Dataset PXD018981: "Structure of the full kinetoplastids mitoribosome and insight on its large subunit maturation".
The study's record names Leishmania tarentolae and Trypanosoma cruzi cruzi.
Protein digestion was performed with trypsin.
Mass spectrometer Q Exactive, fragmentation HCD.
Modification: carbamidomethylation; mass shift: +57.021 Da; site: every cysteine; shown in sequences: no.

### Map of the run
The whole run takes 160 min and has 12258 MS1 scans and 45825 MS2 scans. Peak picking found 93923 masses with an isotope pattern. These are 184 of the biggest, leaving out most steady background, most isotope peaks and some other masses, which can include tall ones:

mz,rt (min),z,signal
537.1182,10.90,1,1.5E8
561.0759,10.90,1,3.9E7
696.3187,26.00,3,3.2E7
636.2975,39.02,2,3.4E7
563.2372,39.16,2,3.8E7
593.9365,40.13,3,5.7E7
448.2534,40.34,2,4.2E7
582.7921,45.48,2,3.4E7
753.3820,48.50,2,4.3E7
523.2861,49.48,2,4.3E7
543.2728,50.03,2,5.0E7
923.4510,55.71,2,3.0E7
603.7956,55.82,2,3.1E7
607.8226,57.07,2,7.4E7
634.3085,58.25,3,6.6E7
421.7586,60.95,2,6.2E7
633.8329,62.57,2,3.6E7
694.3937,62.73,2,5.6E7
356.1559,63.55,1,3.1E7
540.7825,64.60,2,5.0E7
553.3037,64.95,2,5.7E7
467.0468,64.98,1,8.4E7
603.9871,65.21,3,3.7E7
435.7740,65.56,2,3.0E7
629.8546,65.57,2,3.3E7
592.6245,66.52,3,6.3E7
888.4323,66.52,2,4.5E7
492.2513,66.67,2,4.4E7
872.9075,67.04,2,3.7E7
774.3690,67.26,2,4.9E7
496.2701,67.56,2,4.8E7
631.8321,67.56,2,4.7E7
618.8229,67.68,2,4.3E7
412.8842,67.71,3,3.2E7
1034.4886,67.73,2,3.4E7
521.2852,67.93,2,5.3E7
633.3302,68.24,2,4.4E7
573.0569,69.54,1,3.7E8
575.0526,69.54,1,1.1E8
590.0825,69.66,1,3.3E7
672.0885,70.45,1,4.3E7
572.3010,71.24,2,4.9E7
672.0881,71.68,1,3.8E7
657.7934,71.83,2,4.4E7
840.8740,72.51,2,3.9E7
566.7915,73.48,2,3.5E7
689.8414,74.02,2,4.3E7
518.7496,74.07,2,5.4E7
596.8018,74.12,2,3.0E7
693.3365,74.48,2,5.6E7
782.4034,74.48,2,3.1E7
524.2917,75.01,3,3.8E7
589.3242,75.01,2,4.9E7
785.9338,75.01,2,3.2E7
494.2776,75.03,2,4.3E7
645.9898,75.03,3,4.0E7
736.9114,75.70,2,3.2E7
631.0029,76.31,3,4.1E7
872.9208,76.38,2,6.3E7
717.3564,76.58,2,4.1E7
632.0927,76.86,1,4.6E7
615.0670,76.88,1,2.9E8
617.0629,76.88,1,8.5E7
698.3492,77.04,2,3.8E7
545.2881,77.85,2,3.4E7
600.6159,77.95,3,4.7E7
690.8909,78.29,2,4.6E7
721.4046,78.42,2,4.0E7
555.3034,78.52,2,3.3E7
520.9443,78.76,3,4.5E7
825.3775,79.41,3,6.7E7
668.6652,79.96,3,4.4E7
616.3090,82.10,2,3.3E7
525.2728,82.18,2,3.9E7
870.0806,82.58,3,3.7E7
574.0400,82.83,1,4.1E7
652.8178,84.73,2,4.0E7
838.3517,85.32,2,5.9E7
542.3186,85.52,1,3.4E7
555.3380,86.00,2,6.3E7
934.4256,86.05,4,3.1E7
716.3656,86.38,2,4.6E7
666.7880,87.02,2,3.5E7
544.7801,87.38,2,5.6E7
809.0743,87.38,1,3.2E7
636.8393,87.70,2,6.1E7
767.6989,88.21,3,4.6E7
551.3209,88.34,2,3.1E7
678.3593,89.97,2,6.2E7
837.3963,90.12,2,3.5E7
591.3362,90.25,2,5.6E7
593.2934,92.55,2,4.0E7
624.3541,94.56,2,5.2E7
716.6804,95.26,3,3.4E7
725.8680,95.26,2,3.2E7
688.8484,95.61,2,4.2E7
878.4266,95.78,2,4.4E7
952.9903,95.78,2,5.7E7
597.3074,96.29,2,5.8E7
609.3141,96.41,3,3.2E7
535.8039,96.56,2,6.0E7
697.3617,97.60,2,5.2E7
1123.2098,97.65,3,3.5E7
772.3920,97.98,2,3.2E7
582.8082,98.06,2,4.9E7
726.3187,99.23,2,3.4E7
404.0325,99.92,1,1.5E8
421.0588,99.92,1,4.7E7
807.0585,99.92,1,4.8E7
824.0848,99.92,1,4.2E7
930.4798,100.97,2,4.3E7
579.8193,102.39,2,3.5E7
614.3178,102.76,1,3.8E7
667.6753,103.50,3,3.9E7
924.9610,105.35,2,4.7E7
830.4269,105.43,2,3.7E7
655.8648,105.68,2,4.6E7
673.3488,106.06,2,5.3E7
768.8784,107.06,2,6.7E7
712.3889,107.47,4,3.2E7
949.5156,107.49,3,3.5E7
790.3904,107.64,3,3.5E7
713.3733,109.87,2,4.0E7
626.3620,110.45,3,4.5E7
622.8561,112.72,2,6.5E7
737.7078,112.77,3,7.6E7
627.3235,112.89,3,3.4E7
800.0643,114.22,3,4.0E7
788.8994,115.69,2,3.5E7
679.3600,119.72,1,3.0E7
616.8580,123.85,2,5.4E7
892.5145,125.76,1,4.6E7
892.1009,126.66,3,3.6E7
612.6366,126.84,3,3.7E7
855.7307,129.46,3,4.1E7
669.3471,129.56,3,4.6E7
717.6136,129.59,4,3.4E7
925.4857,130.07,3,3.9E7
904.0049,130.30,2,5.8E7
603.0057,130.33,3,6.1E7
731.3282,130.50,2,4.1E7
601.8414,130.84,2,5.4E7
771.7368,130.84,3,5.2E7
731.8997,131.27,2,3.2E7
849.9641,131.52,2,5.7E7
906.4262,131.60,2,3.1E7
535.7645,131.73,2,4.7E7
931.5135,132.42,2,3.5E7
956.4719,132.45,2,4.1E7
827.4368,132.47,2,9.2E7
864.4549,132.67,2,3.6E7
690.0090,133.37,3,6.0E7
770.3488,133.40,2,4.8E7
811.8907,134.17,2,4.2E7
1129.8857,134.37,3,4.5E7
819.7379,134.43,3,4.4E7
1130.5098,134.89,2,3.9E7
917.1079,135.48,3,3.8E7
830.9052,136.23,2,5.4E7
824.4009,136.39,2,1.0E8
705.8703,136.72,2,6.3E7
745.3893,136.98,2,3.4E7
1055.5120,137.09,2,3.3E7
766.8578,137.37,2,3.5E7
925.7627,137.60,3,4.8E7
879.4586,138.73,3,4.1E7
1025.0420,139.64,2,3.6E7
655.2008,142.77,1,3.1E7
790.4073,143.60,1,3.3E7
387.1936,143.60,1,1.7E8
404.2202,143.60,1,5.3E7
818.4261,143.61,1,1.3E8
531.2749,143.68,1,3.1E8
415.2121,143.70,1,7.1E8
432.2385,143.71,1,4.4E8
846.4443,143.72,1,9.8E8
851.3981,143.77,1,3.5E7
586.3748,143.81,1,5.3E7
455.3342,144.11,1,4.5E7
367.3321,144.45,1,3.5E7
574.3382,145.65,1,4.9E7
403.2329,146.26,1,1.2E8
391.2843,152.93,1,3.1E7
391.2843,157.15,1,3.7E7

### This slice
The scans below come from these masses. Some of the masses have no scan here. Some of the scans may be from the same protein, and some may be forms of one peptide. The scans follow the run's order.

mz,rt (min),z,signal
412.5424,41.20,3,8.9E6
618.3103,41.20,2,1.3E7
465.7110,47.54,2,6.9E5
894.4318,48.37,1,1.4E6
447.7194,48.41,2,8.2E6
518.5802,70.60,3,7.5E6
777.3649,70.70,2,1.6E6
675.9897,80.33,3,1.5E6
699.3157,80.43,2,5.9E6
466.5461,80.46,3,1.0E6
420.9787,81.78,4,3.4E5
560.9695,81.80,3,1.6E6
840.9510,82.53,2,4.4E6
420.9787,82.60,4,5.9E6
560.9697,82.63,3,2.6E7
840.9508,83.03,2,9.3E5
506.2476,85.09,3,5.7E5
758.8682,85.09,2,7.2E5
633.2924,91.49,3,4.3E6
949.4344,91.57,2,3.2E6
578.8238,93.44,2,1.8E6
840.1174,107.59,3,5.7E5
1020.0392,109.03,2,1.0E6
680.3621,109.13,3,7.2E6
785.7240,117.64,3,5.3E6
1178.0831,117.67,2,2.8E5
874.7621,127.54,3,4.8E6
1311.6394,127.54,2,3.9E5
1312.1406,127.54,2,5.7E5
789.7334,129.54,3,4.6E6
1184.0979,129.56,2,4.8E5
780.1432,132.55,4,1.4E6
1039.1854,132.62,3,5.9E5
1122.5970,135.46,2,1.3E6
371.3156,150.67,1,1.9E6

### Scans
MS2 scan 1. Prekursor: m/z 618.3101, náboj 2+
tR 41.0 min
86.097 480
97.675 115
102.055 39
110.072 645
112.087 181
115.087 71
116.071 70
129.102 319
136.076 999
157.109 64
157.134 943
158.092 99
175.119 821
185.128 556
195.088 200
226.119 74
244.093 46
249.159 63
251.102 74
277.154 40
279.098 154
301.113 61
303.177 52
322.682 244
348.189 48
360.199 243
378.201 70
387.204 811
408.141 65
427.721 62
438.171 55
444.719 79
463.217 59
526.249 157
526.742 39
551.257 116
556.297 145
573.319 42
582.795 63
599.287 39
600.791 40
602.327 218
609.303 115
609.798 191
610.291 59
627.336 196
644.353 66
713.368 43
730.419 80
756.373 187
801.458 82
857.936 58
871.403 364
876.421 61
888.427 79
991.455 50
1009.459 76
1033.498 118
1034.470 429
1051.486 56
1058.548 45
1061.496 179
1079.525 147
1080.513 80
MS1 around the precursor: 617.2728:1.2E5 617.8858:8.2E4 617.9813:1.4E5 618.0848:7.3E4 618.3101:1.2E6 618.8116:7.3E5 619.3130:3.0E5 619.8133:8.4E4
Best match: ALYDEAGRGQR (99%)
Matched peaks: {"y1": 175.12, "y2": 303.18, "y3": 360.20, "y5": 573.32, "y6": 644.35, "y6++": 322.68, "y7++": 387.20, "y8": 888.43, "y8++": 444.72, "y9": 1051.49, "y9++": 526.25, "y10++": 582.80, "b2": 185.13, "b3": 348.19, "b4": 463.22, "b8": 876.42, "b10": 1061.50, "y1-H2O": 157.11, "y1-NH3": 158.09, "y5-NH3": 556.30, "y6-NH3": 627.34, "y7-NH3": 756.37, "y7-H2O++": 378.20, "y8-NH3": 871.40, "y9-NH3": 1034.47, "a2": 157.13, "a10": 1033.50, "parent-H2O++": 609.30, "parent-NH3++": 609.80, "LY-CO internal": 249.16, "YD-CO internal": 251.10, "LY internal": 277.15, "YD internal": 279.10, "YDE internal": 408.14, "Imm-L/I": 86.10, "Imm-E": 102.06, "Imm-R-NH3": 112.09, "Imm-Y": 136.08}

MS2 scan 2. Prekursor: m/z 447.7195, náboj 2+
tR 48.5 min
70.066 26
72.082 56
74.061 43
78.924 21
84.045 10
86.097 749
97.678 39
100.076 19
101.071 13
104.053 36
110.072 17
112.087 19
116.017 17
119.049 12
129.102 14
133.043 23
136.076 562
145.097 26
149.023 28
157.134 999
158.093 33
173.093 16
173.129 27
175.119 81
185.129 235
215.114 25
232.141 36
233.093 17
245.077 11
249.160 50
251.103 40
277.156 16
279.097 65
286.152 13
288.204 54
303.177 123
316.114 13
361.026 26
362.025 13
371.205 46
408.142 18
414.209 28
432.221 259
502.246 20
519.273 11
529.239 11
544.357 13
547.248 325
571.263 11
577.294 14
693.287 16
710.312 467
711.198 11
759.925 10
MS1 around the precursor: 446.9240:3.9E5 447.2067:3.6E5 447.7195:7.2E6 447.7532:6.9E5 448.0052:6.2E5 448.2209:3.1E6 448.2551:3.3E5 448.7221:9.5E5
Against scan 1, the neutral mass is about 341.18 Da lighter. Recurring here: that scan's b2 and y1. Moved by the same mass: that scan's y5 to 232.14 (y2 here), y6 to 303.18 (y3 here), y8 to 547.25 (y5 here), y9 to 710.31 (y6 here).
Best match: ALYDEAGR (99%)
Matched peaks: {"y1": 175.12, "y2": 232.14, "y3": 303.18, "y4": 432.22, "y5": 547.25, "y6": 710.31, "b2": 185.13, "y1-NH3": 158.09, "y2-NH3": 215.11, "y3-NH3": 286.15, "y4-H2O": 414.21, "y5-H2O": 529.24, "y6-NH3": 693.29, "a2": 157.13, "DE internal": 245.08, "LY-CO internal": 249.16, "YD-CO internal": 251.10, "LY internal": 277.16, "YD internal": 279.10, "DEA internal": 316.11, "YDE internal": 408.14, "Imm-E-H2O": 84.05, "Imm-L/I": 86.10, "Imm-R-NH3": 112.09, "Imm-Y": 136.08}

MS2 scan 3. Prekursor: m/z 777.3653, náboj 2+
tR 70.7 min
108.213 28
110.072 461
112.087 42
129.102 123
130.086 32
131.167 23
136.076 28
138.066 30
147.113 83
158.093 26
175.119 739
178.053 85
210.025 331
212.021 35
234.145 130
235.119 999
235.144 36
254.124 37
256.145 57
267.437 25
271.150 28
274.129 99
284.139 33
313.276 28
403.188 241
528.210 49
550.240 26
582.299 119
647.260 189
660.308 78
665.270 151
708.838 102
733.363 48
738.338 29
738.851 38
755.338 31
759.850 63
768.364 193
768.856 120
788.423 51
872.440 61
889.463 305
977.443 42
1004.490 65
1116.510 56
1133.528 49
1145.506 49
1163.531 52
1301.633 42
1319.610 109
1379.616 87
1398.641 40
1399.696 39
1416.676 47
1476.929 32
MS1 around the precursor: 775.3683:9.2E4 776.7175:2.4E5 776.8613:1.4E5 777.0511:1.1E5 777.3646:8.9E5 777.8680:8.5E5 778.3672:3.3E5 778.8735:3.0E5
Best match: HPWEDTPSSWRR (99%)
Matched peaks: {"y1": 175.12, "y6": 788.42, "y7": 889.46, "y8": 1004.49, "y9": 1133.53, "y10": 1319.61, "y10++": 660.31, "y11": 1416.68, "y11++": 708.84, "b2": 235.12, "b4": 550.24, "b5": 665.27, "b11": 1379.62, "y1-NH3": 158.09, "y7-NH3": 872.44, "y9-NH3": 1116.51, "y11-H2O": 1398.64, "b3-H2O": 403.19, "b5-H2O": 647.26, "parent-H2O++": 768.36, "parent-NH3++": 768.86, "PW-CO internal": 256.15, "PW internal": 284.14, "PWED internal": 528.21, "Imm-H": 110.07, "Imm-R-NH3": 112.09}

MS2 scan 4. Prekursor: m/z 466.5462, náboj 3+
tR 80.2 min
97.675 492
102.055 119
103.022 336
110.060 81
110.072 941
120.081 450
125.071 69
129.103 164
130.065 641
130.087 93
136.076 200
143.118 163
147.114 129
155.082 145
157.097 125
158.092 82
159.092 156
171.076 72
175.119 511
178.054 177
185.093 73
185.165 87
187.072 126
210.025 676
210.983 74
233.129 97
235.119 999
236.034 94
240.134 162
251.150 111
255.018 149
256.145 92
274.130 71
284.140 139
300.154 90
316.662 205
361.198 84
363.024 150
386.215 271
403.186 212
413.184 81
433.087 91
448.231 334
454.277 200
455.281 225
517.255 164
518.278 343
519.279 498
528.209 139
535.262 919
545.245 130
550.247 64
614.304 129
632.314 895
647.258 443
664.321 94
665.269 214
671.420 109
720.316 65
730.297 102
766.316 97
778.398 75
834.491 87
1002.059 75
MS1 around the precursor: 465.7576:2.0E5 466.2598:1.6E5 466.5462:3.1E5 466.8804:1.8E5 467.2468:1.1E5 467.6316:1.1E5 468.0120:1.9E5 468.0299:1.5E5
Relative to scan 3, the neutral mass is about 156.10 Da lighter. Shared peaks include scan 3's b2, b5 and y1. Moved by the same mass: scan 3's y6 to 632.31 (y5 here).
Best match: HPWEDTPSSWR (99%)
Matched peaks: {"y1": 175.12, "y2": 361.20, "y3": 448.23, "y4": 535.26, "y5": 632.31, "y5++": 316.66, "b2": 235.12, "b5": 665.27, "b6": 766.32, "y1-NH3": 158.09, "y4-H2O": 517.26, "y5-H2O": 614.30, "b3-H2O": 403.19, "b5-H2O": 647.26, "PS-CO internal": 157.10, "PS internal": 185.09, "PW-CO internal": 256.15, "PW internal": 284.14, "PWE internal": 413.18, "PWED internal": 528.21, "Imm-E": 102.06, "Imm-H": 110.07, "Imm-W": 159.09}

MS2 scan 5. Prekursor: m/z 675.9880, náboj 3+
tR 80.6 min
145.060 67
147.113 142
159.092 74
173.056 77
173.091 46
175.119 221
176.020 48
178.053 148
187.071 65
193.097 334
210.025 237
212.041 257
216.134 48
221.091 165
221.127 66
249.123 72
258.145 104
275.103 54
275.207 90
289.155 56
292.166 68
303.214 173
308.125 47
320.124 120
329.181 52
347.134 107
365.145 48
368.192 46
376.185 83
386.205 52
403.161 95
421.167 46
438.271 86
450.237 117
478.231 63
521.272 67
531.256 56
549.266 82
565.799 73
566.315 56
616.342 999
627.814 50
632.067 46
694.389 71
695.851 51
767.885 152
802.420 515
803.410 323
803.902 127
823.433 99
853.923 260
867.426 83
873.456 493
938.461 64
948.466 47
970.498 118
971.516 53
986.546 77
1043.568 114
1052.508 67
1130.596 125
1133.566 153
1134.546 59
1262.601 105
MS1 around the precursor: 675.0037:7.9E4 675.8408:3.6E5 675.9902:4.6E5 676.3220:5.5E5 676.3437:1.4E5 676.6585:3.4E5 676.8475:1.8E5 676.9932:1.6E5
Best match: DGFTAGSKEYFEQQYKK (99%)
Matched peaks: {"y1": 147.11, "y2": 275.21, "y3": 438.27, "y5": 694.39, "y6": 823.43, "y7": 970.50, "y8": 1133.57, "y9": 1262.60, "y10++": 695.85, "y12++": 767.89, "y13++": 803.41, "y14++": 853.92, "b2": 173.06, "b3": 320.12, "b4": 421.17, "b4-H2O": 403.16, "a2": 145.06}

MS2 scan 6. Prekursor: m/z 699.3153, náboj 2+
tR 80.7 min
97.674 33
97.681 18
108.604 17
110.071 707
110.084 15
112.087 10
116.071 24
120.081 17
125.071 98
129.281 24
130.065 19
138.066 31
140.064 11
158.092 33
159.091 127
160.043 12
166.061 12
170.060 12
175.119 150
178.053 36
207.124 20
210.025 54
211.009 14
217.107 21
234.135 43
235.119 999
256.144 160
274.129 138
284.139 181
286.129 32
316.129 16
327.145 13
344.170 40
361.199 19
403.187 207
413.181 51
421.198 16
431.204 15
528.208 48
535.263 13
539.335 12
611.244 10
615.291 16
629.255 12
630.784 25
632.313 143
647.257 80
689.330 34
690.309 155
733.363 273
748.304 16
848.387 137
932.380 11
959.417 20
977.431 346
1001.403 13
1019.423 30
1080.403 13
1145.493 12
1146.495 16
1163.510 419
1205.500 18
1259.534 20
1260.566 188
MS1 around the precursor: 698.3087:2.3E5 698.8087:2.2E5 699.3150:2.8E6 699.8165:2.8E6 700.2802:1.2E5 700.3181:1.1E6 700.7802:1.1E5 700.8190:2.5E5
The same neutral mass as scan 4, in a different charge state. Recurring here: that scan's b2, y1, y2, y4 and y5.
Best match: HPWEDTPSSWR (99%)
Matched peaks: {"y1": 175.12, "y2": 361.20, "y4": 535.26, "y5": 632.31, "y6": 733.36, "y7": 848.39, "y8": 977.43, "y9": 1163.51, "y10": 1260.57, "y10++": 630.78, "b2": 235.12, "b3": 421.20, "y1-NH3": 158.09, "y2-NH3": 344.17, "y3-NH3": 431.20, "y5-NH3": 615.29, "y8-H2O": 959.42, "y9-H2O": 1145.49, "b2-H2O": 217.11, "b3-H2O": 403.19, "b5-H2O": 647.26, "b6-H2O": 748.30, "b8-H2O": 932.38, "b9-H2O": 1019.42, "b10-H2O": 1205.50, "a2": 207.12, "parent-H2O++": 690.31, "PW-CO internal": 256.14, "PW internal": 284.14, "WE internal": 316.13, "PWE internal": 413.18, "PWED internal": 528.21, "PWEDT internal": 629.26, "Imm-H": 110.07, "Imm-R-NH3": 112.09, "Imm-W": 159.09, "y9-H2O isotope": 1146.50}

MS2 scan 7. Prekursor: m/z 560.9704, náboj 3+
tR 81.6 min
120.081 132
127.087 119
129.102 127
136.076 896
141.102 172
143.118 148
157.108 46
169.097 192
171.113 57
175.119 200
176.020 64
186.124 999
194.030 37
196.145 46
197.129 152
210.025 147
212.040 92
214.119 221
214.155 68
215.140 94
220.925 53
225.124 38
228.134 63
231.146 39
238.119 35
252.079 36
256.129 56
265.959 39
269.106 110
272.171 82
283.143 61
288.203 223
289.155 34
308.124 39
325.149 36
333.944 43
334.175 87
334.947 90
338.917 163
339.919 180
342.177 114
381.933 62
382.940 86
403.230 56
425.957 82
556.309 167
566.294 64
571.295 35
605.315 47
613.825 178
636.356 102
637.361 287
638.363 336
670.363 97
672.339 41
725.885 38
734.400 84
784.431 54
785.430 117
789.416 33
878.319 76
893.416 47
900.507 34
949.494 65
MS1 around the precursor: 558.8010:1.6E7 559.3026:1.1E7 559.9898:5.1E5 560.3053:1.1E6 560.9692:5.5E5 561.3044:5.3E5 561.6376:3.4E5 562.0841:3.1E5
Best match: NVQLDGHTFQLRPR (90%)
Matched peaks: {"y1": 175.12, "y2": 272.17, "y9++": 556.31, "y10++": 613.83, "y11++": 670.36, "y12++": 734.40, "b2": 214.12, "b3": 342.18, "y1-H2O": 157.11, "y7-NH3": 900.51, "y10-NH3++": 605.32, "y12-NH3++": 725.89, "b3-NH3": 325.15, "a2": 186.12, "Imm-F": 120.08}

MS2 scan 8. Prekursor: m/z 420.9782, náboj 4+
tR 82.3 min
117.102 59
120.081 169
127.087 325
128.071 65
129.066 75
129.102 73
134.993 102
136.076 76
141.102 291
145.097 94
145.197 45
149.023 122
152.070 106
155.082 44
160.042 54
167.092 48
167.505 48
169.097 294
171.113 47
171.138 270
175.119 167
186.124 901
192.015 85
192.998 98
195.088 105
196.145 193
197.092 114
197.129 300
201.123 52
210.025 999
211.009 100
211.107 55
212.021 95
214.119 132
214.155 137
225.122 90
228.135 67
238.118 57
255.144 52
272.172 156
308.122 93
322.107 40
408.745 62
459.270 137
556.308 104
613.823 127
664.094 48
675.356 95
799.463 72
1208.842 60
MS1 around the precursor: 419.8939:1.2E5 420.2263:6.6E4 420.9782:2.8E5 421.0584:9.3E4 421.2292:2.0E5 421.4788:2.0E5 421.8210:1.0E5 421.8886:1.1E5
The same neutral mass as scan 7, at another charge. The peaks in common include scan 7's b2, y1, y2, y9++ and y10++.
Best match: NVQLDGHTFQLRPR (99%)
Matched peaks: {"y1": 175.12, "y2": 272.17, "y6++": 408.75, "y7++": 459.27, "y9++": 556.31, "y10++": 613.82, "b2": 214.12, "y2-NH3": 255.14, "y6-NH3": 799.46, "b2-NH3": 197.09, "a2": 186.12, "Imm-F": 120.08}

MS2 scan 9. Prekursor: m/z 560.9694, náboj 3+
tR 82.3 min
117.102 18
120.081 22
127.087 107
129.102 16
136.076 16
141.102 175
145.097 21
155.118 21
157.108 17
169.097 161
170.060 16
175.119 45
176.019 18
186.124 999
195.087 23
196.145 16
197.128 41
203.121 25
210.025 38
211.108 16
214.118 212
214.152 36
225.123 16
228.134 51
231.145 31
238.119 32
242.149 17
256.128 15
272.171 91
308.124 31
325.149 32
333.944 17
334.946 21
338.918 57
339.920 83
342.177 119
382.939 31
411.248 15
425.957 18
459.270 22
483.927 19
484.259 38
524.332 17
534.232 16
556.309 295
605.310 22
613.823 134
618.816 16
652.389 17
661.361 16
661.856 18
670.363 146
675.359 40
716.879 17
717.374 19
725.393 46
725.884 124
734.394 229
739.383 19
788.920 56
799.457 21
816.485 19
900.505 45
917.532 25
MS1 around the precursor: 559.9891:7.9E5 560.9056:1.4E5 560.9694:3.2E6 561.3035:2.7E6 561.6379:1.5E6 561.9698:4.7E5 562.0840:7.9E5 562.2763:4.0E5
The same neutral mass as scan 8, at another charge and at about the same time. Recurring here: scan 8's b2, y1, y2, y7++, y9++ and y10++.
Best match: NVQLDGHTFQLRPR (99%)
Matched peaks: {"y1": 175.12, "y2": 272.17, "y6": 816.49, "y7": 917.53, "y7++": 459.27, "y9++": 556.31, "y10++": 613.82, "y11++": 670.36, "y12++": 734.39, "b2": 214.12, "b3": 342.18, "y1-H2O": 157.11, "y3-NH3": 411.25, "y4-NH3": 524.33, "y5-NH3": 652.39, "y6-NH3": 799.46, "y7-NH3": 900.51, "y10-NH3++": 605.31, "y11-H2O++": 661.36, "y11-NH3++": 661.86, "y12-H2O++": 725.39, "y12-NH3++": 725.88, "b3-NH3": 325.15, "a2": 186.12, "GH internal": 195.09, "VQ internal": 228.13, "QL internal": 242.15, "Imm-F": 120.08}

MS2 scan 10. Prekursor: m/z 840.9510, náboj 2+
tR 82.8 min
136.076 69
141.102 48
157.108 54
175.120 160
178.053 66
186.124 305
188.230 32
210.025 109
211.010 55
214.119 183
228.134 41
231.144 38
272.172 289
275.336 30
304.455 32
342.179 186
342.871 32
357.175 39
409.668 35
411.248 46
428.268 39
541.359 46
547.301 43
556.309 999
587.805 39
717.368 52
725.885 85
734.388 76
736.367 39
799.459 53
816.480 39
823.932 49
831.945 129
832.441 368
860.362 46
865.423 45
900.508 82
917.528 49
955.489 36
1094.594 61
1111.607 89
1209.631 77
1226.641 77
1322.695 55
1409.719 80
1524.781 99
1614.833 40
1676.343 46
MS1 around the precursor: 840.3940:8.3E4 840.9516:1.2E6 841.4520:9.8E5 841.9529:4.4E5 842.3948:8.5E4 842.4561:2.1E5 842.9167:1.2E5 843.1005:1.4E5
The same neutral mass as scan 9, at another charge and at about the same time. Recurring here: that scan's b2, b3, y1, y2, y6, y7, y9++ and y12++.
Best match: NVQLDGHTFQLRPR (99%)
Matched peaks: {"y1": 175.12, "y2": 272.17, "y3": 428.27, "y4": 541.36, "y6": 816.48, "y7": 917.53, "y9": 1111.61, "y9++": 556.31, "y10": 1226.64, "y12++": 734.39, "b2": 214.12, "b3": 342.18, "b8": 865.42, "b12": 1409.72, "y1-H2O": 157.11, "y3-NH3": 411.25, "y6-NH3": 799.46, "y7-NH3": 900.51, "y9-NH3": 1094.59, "y9-H2O++": 547.30, "y10-NH3": 1209.63, "y11-NH3": 1322.70, "y12-NH3++": 725.89, "a2": 186.12, "parent-H2O++": 831.95, "parent-NH3++": 832.44, "VQ internal": 228.13, "QLD internal": 357.18}

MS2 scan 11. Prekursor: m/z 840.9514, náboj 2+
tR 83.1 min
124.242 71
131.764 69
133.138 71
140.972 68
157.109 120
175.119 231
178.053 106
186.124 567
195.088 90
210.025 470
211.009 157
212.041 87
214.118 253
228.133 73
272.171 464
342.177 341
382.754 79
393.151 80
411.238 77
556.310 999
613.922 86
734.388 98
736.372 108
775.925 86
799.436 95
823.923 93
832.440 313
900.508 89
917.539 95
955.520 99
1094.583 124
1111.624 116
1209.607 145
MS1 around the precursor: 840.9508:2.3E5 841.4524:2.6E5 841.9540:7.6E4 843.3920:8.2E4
Same precursor as scan 10 and at about the same time. Shared peaks include scan 10's b2, b3, y1, y2, y7, y9, y9++ and y12++.
Best match: NVQLDGHTFQLRPR (90%)
Matched peaks: {"y1": 175.12, "y2": 272.17, "y7": 917.54, "y9": 1111.62, "y9++": 556.31, "y12++": 734.39, "b2": 214.12, "b3": 342.18, "y1-H2O": 157.11, "y3-NH3": 411.24, "y7-NH3": 900.51, "y9-NH3": 1094.58, "y10-NH3": 1209.61, "a2": 186.12, "parent-NH3++": 832.44, "GH internal": 195.09, "VQ internal": 228.13}

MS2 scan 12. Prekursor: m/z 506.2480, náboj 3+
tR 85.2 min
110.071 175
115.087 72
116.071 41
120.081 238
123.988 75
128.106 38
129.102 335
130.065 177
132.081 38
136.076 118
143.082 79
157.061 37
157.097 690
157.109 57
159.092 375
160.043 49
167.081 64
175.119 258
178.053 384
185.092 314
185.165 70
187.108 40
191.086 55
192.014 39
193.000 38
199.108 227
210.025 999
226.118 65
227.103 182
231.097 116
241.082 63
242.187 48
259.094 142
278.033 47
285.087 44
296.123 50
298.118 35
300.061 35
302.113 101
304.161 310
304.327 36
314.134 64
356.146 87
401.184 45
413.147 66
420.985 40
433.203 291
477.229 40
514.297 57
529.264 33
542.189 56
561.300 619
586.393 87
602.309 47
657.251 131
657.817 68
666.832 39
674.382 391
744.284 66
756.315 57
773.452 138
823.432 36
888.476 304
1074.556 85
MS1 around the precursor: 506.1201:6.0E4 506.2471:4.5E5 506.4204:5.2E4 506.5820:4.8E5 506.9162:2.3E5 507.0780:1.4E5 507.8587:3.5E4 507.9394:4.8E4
Best match: SPEEWDVIKEER (99%)
Matched peaks: {"y1": 175.12, "y2": 304.16, "y3": 433.20, "y4": 561.30, "y5": 674.38, "y6": 773.45, "y7": 888.48, "y8": 1074.56, "y9++": 602.31, "b2": 185.09, "b3": 314.13, "b6": 744.28, "y1-H2O": 157.11, "y8-NH3++": 529.26, "y10-H2O++": 657.82, "b2-H2O": 167.08, "b3-H2O": 296.12, "a2": 157.10, "PE-CO internal": 199.11, "PE internal": 227.10, "EE-CO internal": 231.10, "EE-H2O internal": 241.08, "IK internal": 242.19, "EE internal": 259.09, "WD internal": 302.11, "PEE internal": 356.15, "WDV internal": 401.18, "PEEWD internal": 657.25, "PEEWDV internal": 756.32, "Imm-W": 159.09}

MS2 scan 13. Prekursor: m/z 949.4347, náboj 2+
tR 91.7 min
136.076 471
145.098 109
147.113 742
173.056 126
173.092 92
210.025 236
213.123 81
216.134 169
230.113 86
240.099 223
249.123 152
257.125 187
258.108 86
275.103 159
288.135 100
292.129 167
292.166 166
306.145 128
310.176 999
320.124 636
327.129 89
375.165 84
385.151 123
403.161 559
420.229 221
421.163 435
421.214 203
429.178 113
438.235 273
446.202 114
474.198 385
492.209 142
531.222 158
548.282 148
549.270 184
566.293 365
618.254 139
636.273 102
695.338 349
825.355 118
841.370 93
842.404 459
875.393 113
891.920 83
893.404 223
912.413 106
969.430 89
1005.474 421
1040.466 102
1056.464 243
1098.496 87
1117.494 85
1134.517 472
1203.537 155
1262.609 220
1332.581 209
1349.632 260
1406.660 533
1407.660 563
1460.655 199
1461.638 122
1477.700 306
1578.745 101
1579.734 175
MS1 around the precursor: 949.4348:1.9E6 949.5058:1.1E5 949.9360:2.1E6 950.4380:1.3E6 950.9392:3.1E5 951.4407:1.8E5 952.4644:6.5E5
Compared with scan 5, the neutral mass is about 128.09 Da lighter. The peaks in common include that scan's b2, b3 and y1. Moved by the same mass: scan 5's y3 to 310.18 (y2 here), y5 to 566.29 (y4 here), y6 to 695.34 (y5 here), y7 to 842.40 (y6 here), y8 to 1005.47 (y7 here).
Best match: DGFTAGSKEYFEQQYK (99%)
Matched peaks: {"y1": 147.11, "y2": 310.18, "y3": 438.24, "y4": 566.29, "y5": 695.34, "y6": 842.40, "y7": 1005.47, "y8": 1134.52, "y9": 1262.61, "y10": 1349.63, "y11": 1406.66, "y12": 1477.70, "y13": 1578.75, "y15++": 891.92, "b2": 173.06, "b3": 320.12, "b5": 492.21, "b9": 893.40, "b10": 1056.46, "b11": 1203.54, "b12": 1332.58, "y2-H2O": 292.17, "y3-NH3": 421.21, "y4-H2O": 548.28, "y4-NH3": 549.27, "y8-NH3": 1117.49, "b4-H2O": 403.16, "b5-H2O": 474.20, "b6-H2O": 531.22, "b7-H2O": 618.25, "b9-H2O": 875.39, "a3": 292.13, "TA-CO internal": 145.10, "TA internal": 173.09, "SK internal": 216.13, "TAG internal": 230.11, "EQ-H2O internal": 240.10, "FT internal": 249.12, "QQ internal": 257.13, "EQ internal": 258.11, "GFT-H2O internal": 288.14, "GFT internal": 306.15, "Imm-Y": 136.08, "y11 isotope": 1407.66}

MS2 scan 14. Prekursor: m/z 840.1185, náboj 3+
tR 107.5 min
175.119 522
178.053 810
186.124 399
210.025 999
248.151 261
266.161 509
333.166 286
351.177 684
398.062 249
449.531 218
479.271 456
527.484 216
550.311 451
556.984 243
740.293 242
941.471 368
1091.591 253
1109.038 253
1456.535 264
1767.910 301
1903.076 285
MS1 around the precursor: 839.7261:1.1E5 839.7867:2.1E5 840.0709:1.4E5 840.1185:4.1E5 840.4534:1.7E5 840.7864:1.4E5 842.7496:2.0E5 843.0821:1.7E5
Best match: NVHKAHLPTRPLPDYEVVFER via the M+1 peak (80%); alternatively anything else (20%)
Matched peaks: {"y1": 175.12, "y7": 941.47, "b3": 351.18, "b4": 479.27, "b5": 550.31, "b3-H2O": 333.17, "a2": 186.12}

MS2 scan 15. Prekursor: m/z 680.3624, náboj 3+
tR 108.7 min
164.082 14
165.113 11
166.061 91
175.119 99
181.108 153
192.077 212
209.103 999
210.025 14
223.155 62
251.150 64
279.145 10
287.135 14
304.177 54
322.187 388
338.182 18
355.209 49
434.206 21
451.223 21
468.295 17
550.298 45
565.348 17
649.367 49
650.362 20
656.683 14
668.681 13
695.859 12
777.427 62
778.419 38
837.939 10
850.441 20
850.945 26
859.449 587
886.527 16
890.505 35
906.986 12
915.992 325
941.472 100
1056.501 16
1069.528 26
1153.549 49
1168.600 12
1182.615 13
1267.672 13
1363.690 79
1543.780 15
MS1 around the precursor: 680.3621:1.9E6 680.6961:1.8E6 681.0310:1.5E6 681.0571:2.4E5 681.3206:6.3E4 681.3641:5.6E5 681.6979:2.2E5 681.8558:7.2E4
Best match: AHLPTRPLPDYEVVFER (99%)
Matched peaks: {"y1": 175.12, "y4": 550.30, "y5": 649.37, "y7": 941.47, "y8": 1056.50, "y9": 1153.55, "y11": 1363.69, "y14++": 859.45, "y15++": 915.99, "y16+++": 656.68, "b2": 209.10, "b3": 322.19, "b8": 886.53, "b12++": 695.86, "y2-NH3": 287.14, "y3-NH3": 434.21, "y14-H2O++": 850.44, "y15-H2O++": 906.99, "b3-H2O": 304.18, "a2": 181.11, "HL-CO internal": 223.16, "HL internal": 251.15, "PTR internal": 355.21, "LPTR internal": 468.30, "PTRPL internal": 565.35, "y14-H2O++ isotope": 850.95}

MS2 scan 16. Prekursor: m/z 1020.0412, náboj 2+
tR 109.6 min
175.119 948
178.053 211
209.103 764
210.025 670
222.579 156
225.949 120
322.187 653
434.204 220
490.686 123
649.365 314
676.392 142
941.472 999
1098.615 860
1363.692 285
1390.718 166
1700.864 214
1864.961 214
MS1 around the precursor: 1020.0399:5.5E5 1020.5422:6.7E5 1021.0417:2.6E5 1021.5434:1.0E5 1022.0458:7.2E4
Same neutral mass as scan 15, in a different charge state. Shared peaks include scan 15's b2, b3, y1, y5, y7 and y11.
Best match: AHLPTRPLPDYEVVFER (90%)
Matched peaks: {"y1": 175.12, "y5": 649.37, "y7": 941.47, "y11": 1363.69, "b2": 209.10, "b3": 322.19, "b6": 676.39, "b10": 1098.62, "b12": 1390.72, "b16": 1864.96, "y3-NH3": 434.20, "y14-NH3": 1700.86}

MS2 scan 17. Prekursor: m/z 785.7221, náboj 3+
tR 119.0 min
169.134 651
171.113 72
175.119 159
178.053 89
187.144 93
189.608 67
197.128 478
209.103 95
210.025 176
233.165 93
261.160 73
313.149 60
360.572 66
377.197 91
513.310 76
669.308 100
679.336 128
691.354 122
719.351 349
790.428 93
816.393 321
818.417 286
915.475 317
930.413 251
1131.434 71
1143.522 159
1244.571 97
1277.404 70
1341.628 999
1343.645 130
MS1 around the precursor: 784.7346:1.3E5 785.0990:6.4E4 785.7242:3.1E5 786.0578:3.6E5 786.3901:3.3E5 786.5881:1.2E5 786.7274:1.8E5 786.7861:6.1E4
Best match: VPPLQGDAHVPTNVNFYEMAR (90%)
Matched peaks: {"y1": 175.12, "y3": 377.20, "y5": 669.31, "y7": 930.41, "y9": 1143.52, "y10": 1244.57, "y11": 1341.63, "b2": 197.13, "b9": 915.48, "y14-NH3++": 816.39, "a2": 169.13, "AH internal": 209.10, "PTN internal": 313.15}

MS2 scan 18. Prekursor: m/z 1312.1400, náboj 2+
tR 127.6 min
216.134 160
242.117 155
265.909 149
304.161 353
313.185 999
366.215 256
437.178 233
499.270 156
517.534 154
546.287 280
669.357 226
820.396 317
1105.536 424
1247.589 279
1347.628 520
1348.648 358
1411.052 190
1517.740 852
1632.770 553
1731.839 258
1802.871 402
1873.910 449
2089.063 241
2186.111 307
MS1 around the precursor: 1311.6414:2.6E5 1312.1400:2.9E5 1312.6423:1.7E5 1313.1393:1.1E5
Best match: SYWPSKAAVDGITGEESNALLEER via the M+1 peak (90%)
Matched peaks: {"y2": 304.16, "y4": 546.29, "y12": 1347.63, "y14": 1517.74, "y15": 1632.77, "y16": 1731.84, "y17": 1802.87, "y18": 1873.91, "y21": 2186.11, "b3": 437.18, "b7": 820.40, "b10": 1105.54, "SK internal": 216.13, "PSK internal": 313.19}

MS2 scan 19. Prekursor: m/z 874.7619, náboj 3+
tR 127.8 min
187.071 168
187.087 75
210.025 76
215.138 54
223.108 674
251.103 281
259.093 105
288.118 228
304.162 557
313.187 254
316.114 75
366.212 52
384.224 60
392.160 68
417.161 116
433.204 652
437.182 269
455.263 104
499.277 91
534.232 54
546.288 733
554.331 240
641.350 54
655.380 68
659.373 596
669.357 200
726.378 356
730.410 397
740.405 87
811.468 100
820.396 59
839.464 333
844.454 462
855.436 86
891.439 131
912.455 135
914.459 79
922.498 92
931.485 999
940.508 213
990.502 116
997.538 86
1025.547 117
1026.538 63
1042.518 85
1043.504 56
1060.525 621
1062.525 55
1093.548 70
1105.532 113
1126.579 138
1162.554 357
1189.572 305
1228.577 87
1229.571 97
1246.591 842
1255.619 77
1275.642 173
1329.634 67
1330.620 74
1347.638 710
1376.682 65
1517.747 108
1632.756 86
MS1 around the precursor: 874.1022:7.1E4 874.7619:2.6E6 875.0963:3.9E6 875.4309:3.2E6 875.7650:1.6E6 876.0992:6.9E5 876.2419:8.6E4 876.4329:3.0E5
Best match: SYWPSKAAVDGITGEESNALLEER (99%)
Matched peaks: {"y2": 304.16, "y3": 433.20, "y4": 546.29, "y5": 659.37, "y6": 730.41, "y7": 844.45, "y8": 931.49, "y9": 1060.53, "y10": 1189.57, "y11": 1246.59, "y12": 1347.64, "y14": 1517.75, "y21++": 1093.55, "b2": 251.10, "b3": 437.18, "b4": 534.23, "b7": 820.40, "b8": 891.44, "b9": 990.50, "b10": 1105.53, "b11": 1162.55, "b12": 1275.64, "b13": 1376.68, "y8-NH3": 914.46, "y9-H2O": 1042.52, "y9-NH3": 1043.50, "y11-H2O": 1228.58, "y11-NH3": 1229.57, "y12-H2O": 1329.63, "y12-NH3": 1330.62, "a2": 223.11, "GE internal": 187.07, "IT internal": 215.14, "EE internal": 259.09, "TGE internal": 288.12, "PSK internal": 313.19, "GEE internal": 316.11, "PSKA internal": 384.22, "TGEE internal": 417.16, "PSKAA internal": 455.26, "PSKAAV internal": 554.33}

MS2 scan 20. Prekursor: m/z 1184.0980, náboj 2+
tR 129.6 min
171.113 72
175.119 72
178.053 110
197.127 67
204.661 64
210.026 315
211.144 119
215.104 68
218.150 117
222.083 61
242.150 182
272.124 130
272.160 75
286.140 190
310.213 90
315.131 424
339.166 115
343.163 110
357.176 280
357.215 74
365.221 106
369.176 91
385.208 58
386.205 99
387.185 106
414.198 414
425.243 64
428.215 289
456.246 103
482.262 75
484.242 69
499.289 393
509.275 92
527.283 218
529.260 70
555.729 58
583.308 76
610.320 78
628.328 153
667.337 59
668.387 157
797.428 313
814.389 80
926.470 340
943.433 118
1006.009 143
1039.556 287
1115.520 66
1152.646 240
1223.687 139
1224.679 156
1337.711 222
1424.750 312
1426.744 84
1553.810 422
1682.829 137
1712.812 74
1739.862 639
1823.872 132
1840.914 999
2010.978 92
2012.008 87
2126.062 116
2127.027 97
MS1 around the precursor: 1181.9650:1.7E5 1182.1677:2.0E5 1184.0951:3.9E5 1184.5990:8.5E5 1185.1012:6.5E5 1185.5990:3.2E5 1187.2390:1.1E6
Best match: AAVDGITGEESNALLEERFFAK (99%)
Matched peaks: {"y2": 218.15, "y3": 365.22, "y5": 668.39, "y6": 797.43, "y7": 926.47, "y8": 1039.56, "y9": 1152.65, "y10": 1223.69, "y11": 1337.71, "y12": 1424.75, "y13": 1553.81, "y14": 1682.83, "y15": 1739.86, "y16": 1840.91, "y18": 2010.98, "y18++": 1006.01, "y19": 2126.06, "b3": 242.15, "b4": 357.18, "b5": 414.20, "b6": 527.28, "b7": 628.33, "b9": 814.39, "b10": 943.43, "y16-NH3": 1823.87, "b4-H2O": 339.17, "b6-H2O": 509.28, "b7-H2O": 610.32, "b8-H2O": 667.34, "a5": 386.21, "a6": 499.29, "AV internal": 171.11, "VD internal": 215.10, "VDG internal": 272.12, "GIT internal": 272.16, "AVD internal": 286.14, "AVDG internal": 343.16, "VDGI internal": 385.21, "DGIT internal": 387.19, "y10 isotope": 1224.68}

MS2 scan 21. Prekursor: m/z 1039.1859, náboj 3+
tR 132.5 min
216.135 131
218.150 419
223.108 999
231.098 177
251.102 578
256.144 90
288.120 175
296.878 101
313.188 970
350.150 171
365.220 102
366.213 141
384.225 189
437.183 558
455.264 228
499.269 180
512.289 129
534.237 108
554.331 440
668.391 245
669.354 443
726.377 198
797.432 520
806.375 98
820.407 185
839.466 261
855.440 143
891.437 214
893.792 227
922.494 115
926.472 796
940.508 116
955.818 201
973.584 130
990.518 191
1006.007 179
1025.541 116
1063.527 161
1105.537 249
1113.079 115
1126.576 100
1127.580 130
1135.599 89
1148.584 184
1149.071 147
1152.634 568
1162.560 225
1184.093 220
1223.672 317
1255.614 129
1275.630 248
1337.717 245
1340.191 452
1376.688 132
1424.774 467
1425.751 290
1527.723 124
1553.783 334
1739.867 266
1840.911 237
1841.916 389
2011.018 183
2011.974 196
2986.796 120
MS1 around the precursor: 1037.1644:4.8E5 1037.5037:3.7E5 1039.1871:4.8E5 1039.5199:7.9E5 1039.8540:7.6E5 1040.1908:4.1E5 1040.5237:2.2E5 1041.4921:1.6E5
Against scan 19, this peptide measures about 493.27 Da heavier. Recurring here: scan 19's b4, b7, b8, b9, b10, b11, b12 and b13. Moved by the same mass: that scan's y2 to 797.43 (y6 here), y3 to 926.47 (y7 here), y5 to 1152.63 (y9 here), y6 to 1223.67 (y10 here), y7 to 1337.72 (y11 here).
Best match: SYWPSKAAVDGITGEESNALLEERFFAK (99%)
Matched peaks: {"y2": 218.15, "y3": 365.22, "y4": 512.29, "y5": 668.39, "y6": 797.43, "y7": 926.47, "y9": 1152.63, "y10": 1223.67, "y11": 1337.72, "y11++": 669.35, "y12": 1424.77, "y13": 1553.78, "y15": 1739.87, "y16": 1840.91, "y18": 2011.02, "y18++": 1006.01, "y19++": 1063.53, "y20++": 1113.08, "y21++": 1148.58, "y22++": 1184.09, "y25++": 1340.19, "y25+++": 893.79, "y26+++": 955.82, "b2": 251.10, "b3": 437.18, "b4": 534.24, "b7": 820.41, "b8": 891.44, "b9": 990.52, "b10": 1105.54, "b11": 1162.56, "b12": 1275.63, "b13": 1376.69, "y9-NH3": 1135.60, "a2": 223.11, "SK internal": 216.14, "TGE internal": 288.12, "PSK internal": 313.19, "YW internal": 350.15, "PSKA internal": 384.23, "PSKAA internal": 455.26, "WPSK internal": 499.27, "PSKAAV internal": 554.33, "y16 isotope": 1841.92}

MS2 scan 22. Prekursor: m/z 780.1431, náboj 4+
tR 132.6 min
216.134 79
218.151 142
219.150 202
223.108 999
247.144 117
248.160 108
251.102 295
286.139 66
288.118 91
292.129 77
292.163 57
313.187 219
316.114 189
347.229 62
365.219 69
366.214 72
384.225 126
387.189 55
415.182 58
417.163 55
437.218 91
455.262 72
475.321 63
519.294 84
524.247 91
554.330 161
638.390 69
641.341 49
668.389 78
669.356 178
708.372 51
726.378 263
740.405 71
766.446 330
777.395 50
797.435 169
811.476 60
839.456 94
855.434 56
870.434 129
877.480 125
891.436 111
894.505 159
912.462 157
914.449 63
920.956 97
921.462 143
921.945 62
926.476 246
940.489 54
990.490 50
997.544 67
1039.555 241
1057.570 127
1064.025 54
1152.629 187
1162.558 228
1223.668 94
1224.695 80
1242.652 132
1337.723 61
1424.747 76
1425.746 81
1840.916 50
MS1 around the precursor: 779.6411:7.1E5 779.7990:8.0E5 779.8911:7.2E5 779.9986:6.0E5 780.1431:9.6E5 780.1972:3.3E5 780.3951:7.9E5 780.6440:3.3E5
Best match: SYWPSKAAVDGITGEESNALLEERFFAK via the M+2 peak (99%)
Matched peaks: {"y2": 218.15, "y3": 365.22, "y5": 668.39, "y6": 797.44, "y7": 926.48, "y8": 1039.56, "y9": 1152.63, "y10": 1223.67, "y11": 1337.72, "y11++": 669.36, "y12": 1424.75, "y13++": 777.40, "y15++": 870.43, "y16": 1840.92, "y16++": 920.96, "b2": 251.10, "b8": 891.44, "b9": 990.49, "b11": 1162.56, "y16-NH3++": 912.46, "b8-H2O++": 437.22, "a2": 223.11, "SK internal": 216.13, "AVD internal": 286.14, "TGE internal": 288.12, "PSK internal": 313.19, "GEE internal": 316.11, "PSKA internal": 384.23, "DGIT internal": 387.19, "TGEE internal": 417.16, "PSKAA internal": 455.26, "PSKAAV internal": 554.33, "y16++ isotope": 921.46, "y12 isotope": 1425.75}

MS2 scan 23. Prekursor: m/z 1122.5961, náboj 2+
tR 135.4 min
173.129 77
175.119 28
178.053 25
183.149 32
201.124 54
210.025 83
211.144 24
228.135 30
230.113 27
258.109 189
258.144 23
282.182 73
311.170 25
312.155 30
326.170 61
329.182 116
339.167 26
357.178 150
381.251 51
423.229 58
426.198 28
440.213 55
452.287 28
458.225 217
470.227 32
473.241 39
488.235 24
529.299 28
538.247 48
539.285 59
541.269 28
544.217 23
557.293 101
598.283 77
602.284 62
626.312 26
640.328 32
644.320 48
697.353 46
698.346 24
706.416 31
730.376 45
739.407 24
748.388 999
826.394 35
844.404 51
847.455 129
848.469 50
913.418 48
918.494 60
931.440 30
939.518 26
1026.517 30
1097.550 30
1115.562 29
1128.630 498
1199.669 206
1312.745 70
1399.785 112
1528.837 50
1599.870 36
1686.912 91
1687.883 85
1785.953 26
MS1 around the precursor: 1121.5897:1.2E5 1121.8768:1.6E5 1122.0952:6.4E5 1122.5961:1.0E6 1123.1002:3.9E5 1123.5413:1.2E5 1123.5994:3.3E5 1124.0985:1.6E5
Best match: TVQEVSAESLAPLAVPLDFEK via the M+1 peak (99%)
Matched peaks: {"y3": 423.23, "y4": 538.25, "y6": 748.39, "y7": 847.46, "y8": 918.49, "y10": 1128.63, "y11": 1199.67, "y12": 1312.75, "y13": 1399.79, "y14": 1528.84, "y15": 1599.87, "y16": 1686.91, "y17": 1785.95, "b2": 201.12, "b3": 329.18, "b4": 458.23, "b5": 557.29, "b6": 644.32, "b8": 844.40, "b9": 931.44, "b11": 1115.56, "y2-H2O": 258.14, "y6-H2O": 730.38, "b3-H2O": 311.17, "b3-NH3": 312.16, "b4-H2O": 440.21, "b5-H2O": 539.29, "b6-H2O": 626.31, "b7-H2O": 697.35, "b7-NH3": 698.35, "b8-H2O": 826.39, "b9-H2O": 913.42, "b10-H2O": 1026.52, "b11-H2O": 1097.55, "a2": 173.13, "a5": 529.30, "PL-CO internal": 183.15, "PL internal": 211.14, "VQ internal": 228.14, "QE-CO internal": 230.11, "QE internal": 258.11, "LAP internal": 282.18, "PLD internal": 326.17, "VQE-H2O internal": 339.17, "VQE internal": 357.18, "PLAV internal": 381.25, "PLDF internal": 473.24, "PLDFE internal": 602.28}

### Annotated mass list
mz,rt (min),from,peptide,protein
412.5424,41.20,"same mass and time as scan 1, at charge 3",ALYDEAGRGQR,Enoyl-CoA hydratase/isomerase domain-containing protein (A0A640KUU3)
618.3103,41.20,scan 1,ALYDEAGRGQR,Enoyl-CoA hydratase/isomerase domain-containing protein (A0A640KUU3)
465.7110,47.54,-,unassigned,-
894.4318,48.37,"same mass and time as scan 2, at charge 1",ALYDEAGR,Enoyl-CoA hydratase/isomerase domain-containing protein (A0A640KUU3)
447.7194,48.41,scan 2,ALYDEAGR,Enoyl-CoA hydratase/isomerase domain-containing protein (A0A640KUU3)
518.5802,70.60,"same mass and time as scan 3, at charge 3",HPWEDTPSSWRR,Enoyl-CoA hydratase/isomerase domain-containing protein (A0A640KUU3)
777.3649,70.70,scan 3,HPWEDTPSSWRR,Enoyl-CoA hydratase/isomerase domain-containing protein (A0A640KUU3)
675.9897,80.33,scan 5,DGFTAGSKEYFEQQYKK,Enoyl-CoA hydratase/isomerase domain-containing protein (A0A640KUU3)
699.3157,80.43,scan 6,HPWEDTPSSWR,Enoyl-CoA hydratase/isomerase domain-containing protein (A0A640KUU3)
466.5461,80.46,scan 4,HPWEDTPSSWR,Enoyl-CoA hydratase/isomerase domain-containing protein (A0A640KUU3)
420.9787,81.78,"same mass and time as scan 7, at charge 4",NVQLDGHTFQLRPR,Enoyl-CoA hydratase/isomerase domain-containing protein (A0A640KUU3)
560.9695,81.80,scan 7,NVQLDGHTFQLRPR,Enoyl-CoA hydratase/isomerase domain-containing protein (A0A640KUU3)
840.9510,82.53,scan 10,NVQLDGHTFQLRPR,Enoyl-CoA hydratase/isomerase domain-containing protein (A0A640KUU3)
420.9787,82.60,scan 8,NVQLDGHTFQLRPR,Enoyl-CoA hydratase/isomerase domain-containing protein (A0A640KUU3)
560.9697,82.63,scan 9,NVQLDGHTFQLRPR,Enoyl-CoA hydratase/isomerase domain-containing protein (A0A640KUU3)
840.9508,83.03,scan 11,NVQLDGHTFQLRPR,Enoyl-CoA hydratase/isomerase domain-containing protein (A0A640KUU3)
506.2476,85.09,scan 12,SPEEWDVIKEER,Enoyl-CoA hydratase/isomerase domain-containing protein (A0A640KUU3)
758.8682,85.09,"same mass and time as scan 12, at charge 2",SPEEWDVIKEER,Enoyl-CoA hydratase/isomerase domain-containing protein (A0A640KUU3)
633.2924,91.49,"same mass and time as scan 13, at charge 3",DGFTAGSKEYFEQQYK,Enoyl-CoA hydratase/isomerase domain-containing protein (A0A640KUU3)
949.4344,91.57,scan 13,DGFTAGSKEYFEQQYK,Enoyl-CoA hydratase/isomerase domain-containing protein (A0A640KUU3)
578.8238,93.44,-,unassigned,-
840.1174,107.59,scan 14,NVHKAHLPTRPLPDYEVVFER via the M+1 peak (uncertain),"Enoyl-CoA hydratase/isomerase domain-containing protein (A0A640KUU3), if the peptide is right"
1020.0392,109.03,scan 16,AHLPTRPLPDYEVVFER,Enoyl-CoA hydratase/isomerase domain-containing protein (A0A640KUU3)
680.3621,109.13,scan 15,AHLPTRPLPDYEVVFER,Enoyl-CoA hydratase/isomerase domain-containing protein (A0A640KUU3)
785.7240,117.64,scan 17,VPPLQGDAHVPTNVNFYEMAR,Enoyl-CoA hydratase/isomerase domain-containing protein (A0A640KUU3)
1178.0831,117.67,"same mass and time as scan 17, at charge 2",VPPLQGDAHVPTNVNFYEMAR,Enoyl-CoA hydratase/isomerase domain-containing protein (A0A640KUU3)
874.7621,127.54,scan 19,SYWPSKAAVDGITGEESNALLEER,Enoyl-CoA hydratase/isomerase domain-containing protein (A0A640KUU3)
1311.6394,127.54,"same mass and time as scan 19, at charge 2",SYWPSKAAVDGITGEESNALLEER,Enoyl-CoA hydratase/isomerase domain-containing protein (A0A640KUU3)
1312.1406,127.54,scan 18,SYWPSKAAVDGITGEESNALLEER via the M+1 peak,Enoyl-CoA hydratase/isomerase domain-containing protein (A0A640KUU3)
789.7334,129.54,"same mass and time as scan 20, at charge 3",AAVDGITGEESNALLEERFFAK,Enoyl-CoA hydratase/isomerase domain-containing protein (A0A640KUU3)
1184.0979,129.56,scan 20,AAVDGITGEESNALLEERFFAK,Enoyl-CoA hydratase/isomerase domain-containing protein (A0A640KUU3)
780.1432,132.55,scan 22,SYWPSKAAVDGITGEESNALLEERFFAK via the M+2 peak,Enoyl-CoA hydratase/isomerase domain-containing protein (A0A640KUU3)
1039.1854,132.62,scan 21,SYWPSKAAVDGITGEESNALLEERFFAK,Enoyl-CoA hydratase/isomerase domain-containing protein (A0A640KUU3)
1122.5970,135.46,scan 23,TVQEVSAESLAPLAVPLDFEK via the M+1 peak,Enoyl-CoA hydratase/isomerase domain-containing protein (A0A640KUU3)
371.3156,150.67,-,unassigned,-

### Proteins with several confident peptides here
- Scans 1, 2, 3, 4, 5, 6, 7, 8, 9, 10, 11, 12, 13, 15, 16, 17, 18, 19, 20, 21, 22 and 23: 14 peptides of Enoyl-CoA hydratase/isomerase domain-containing protein (LtaPh_3633800, A0A640KUU3). These scans cover residues 844-855, 862-892, 897-917, 962-1011 and 1015-1053 of its 1170 residues. Scan 14 may belong here too.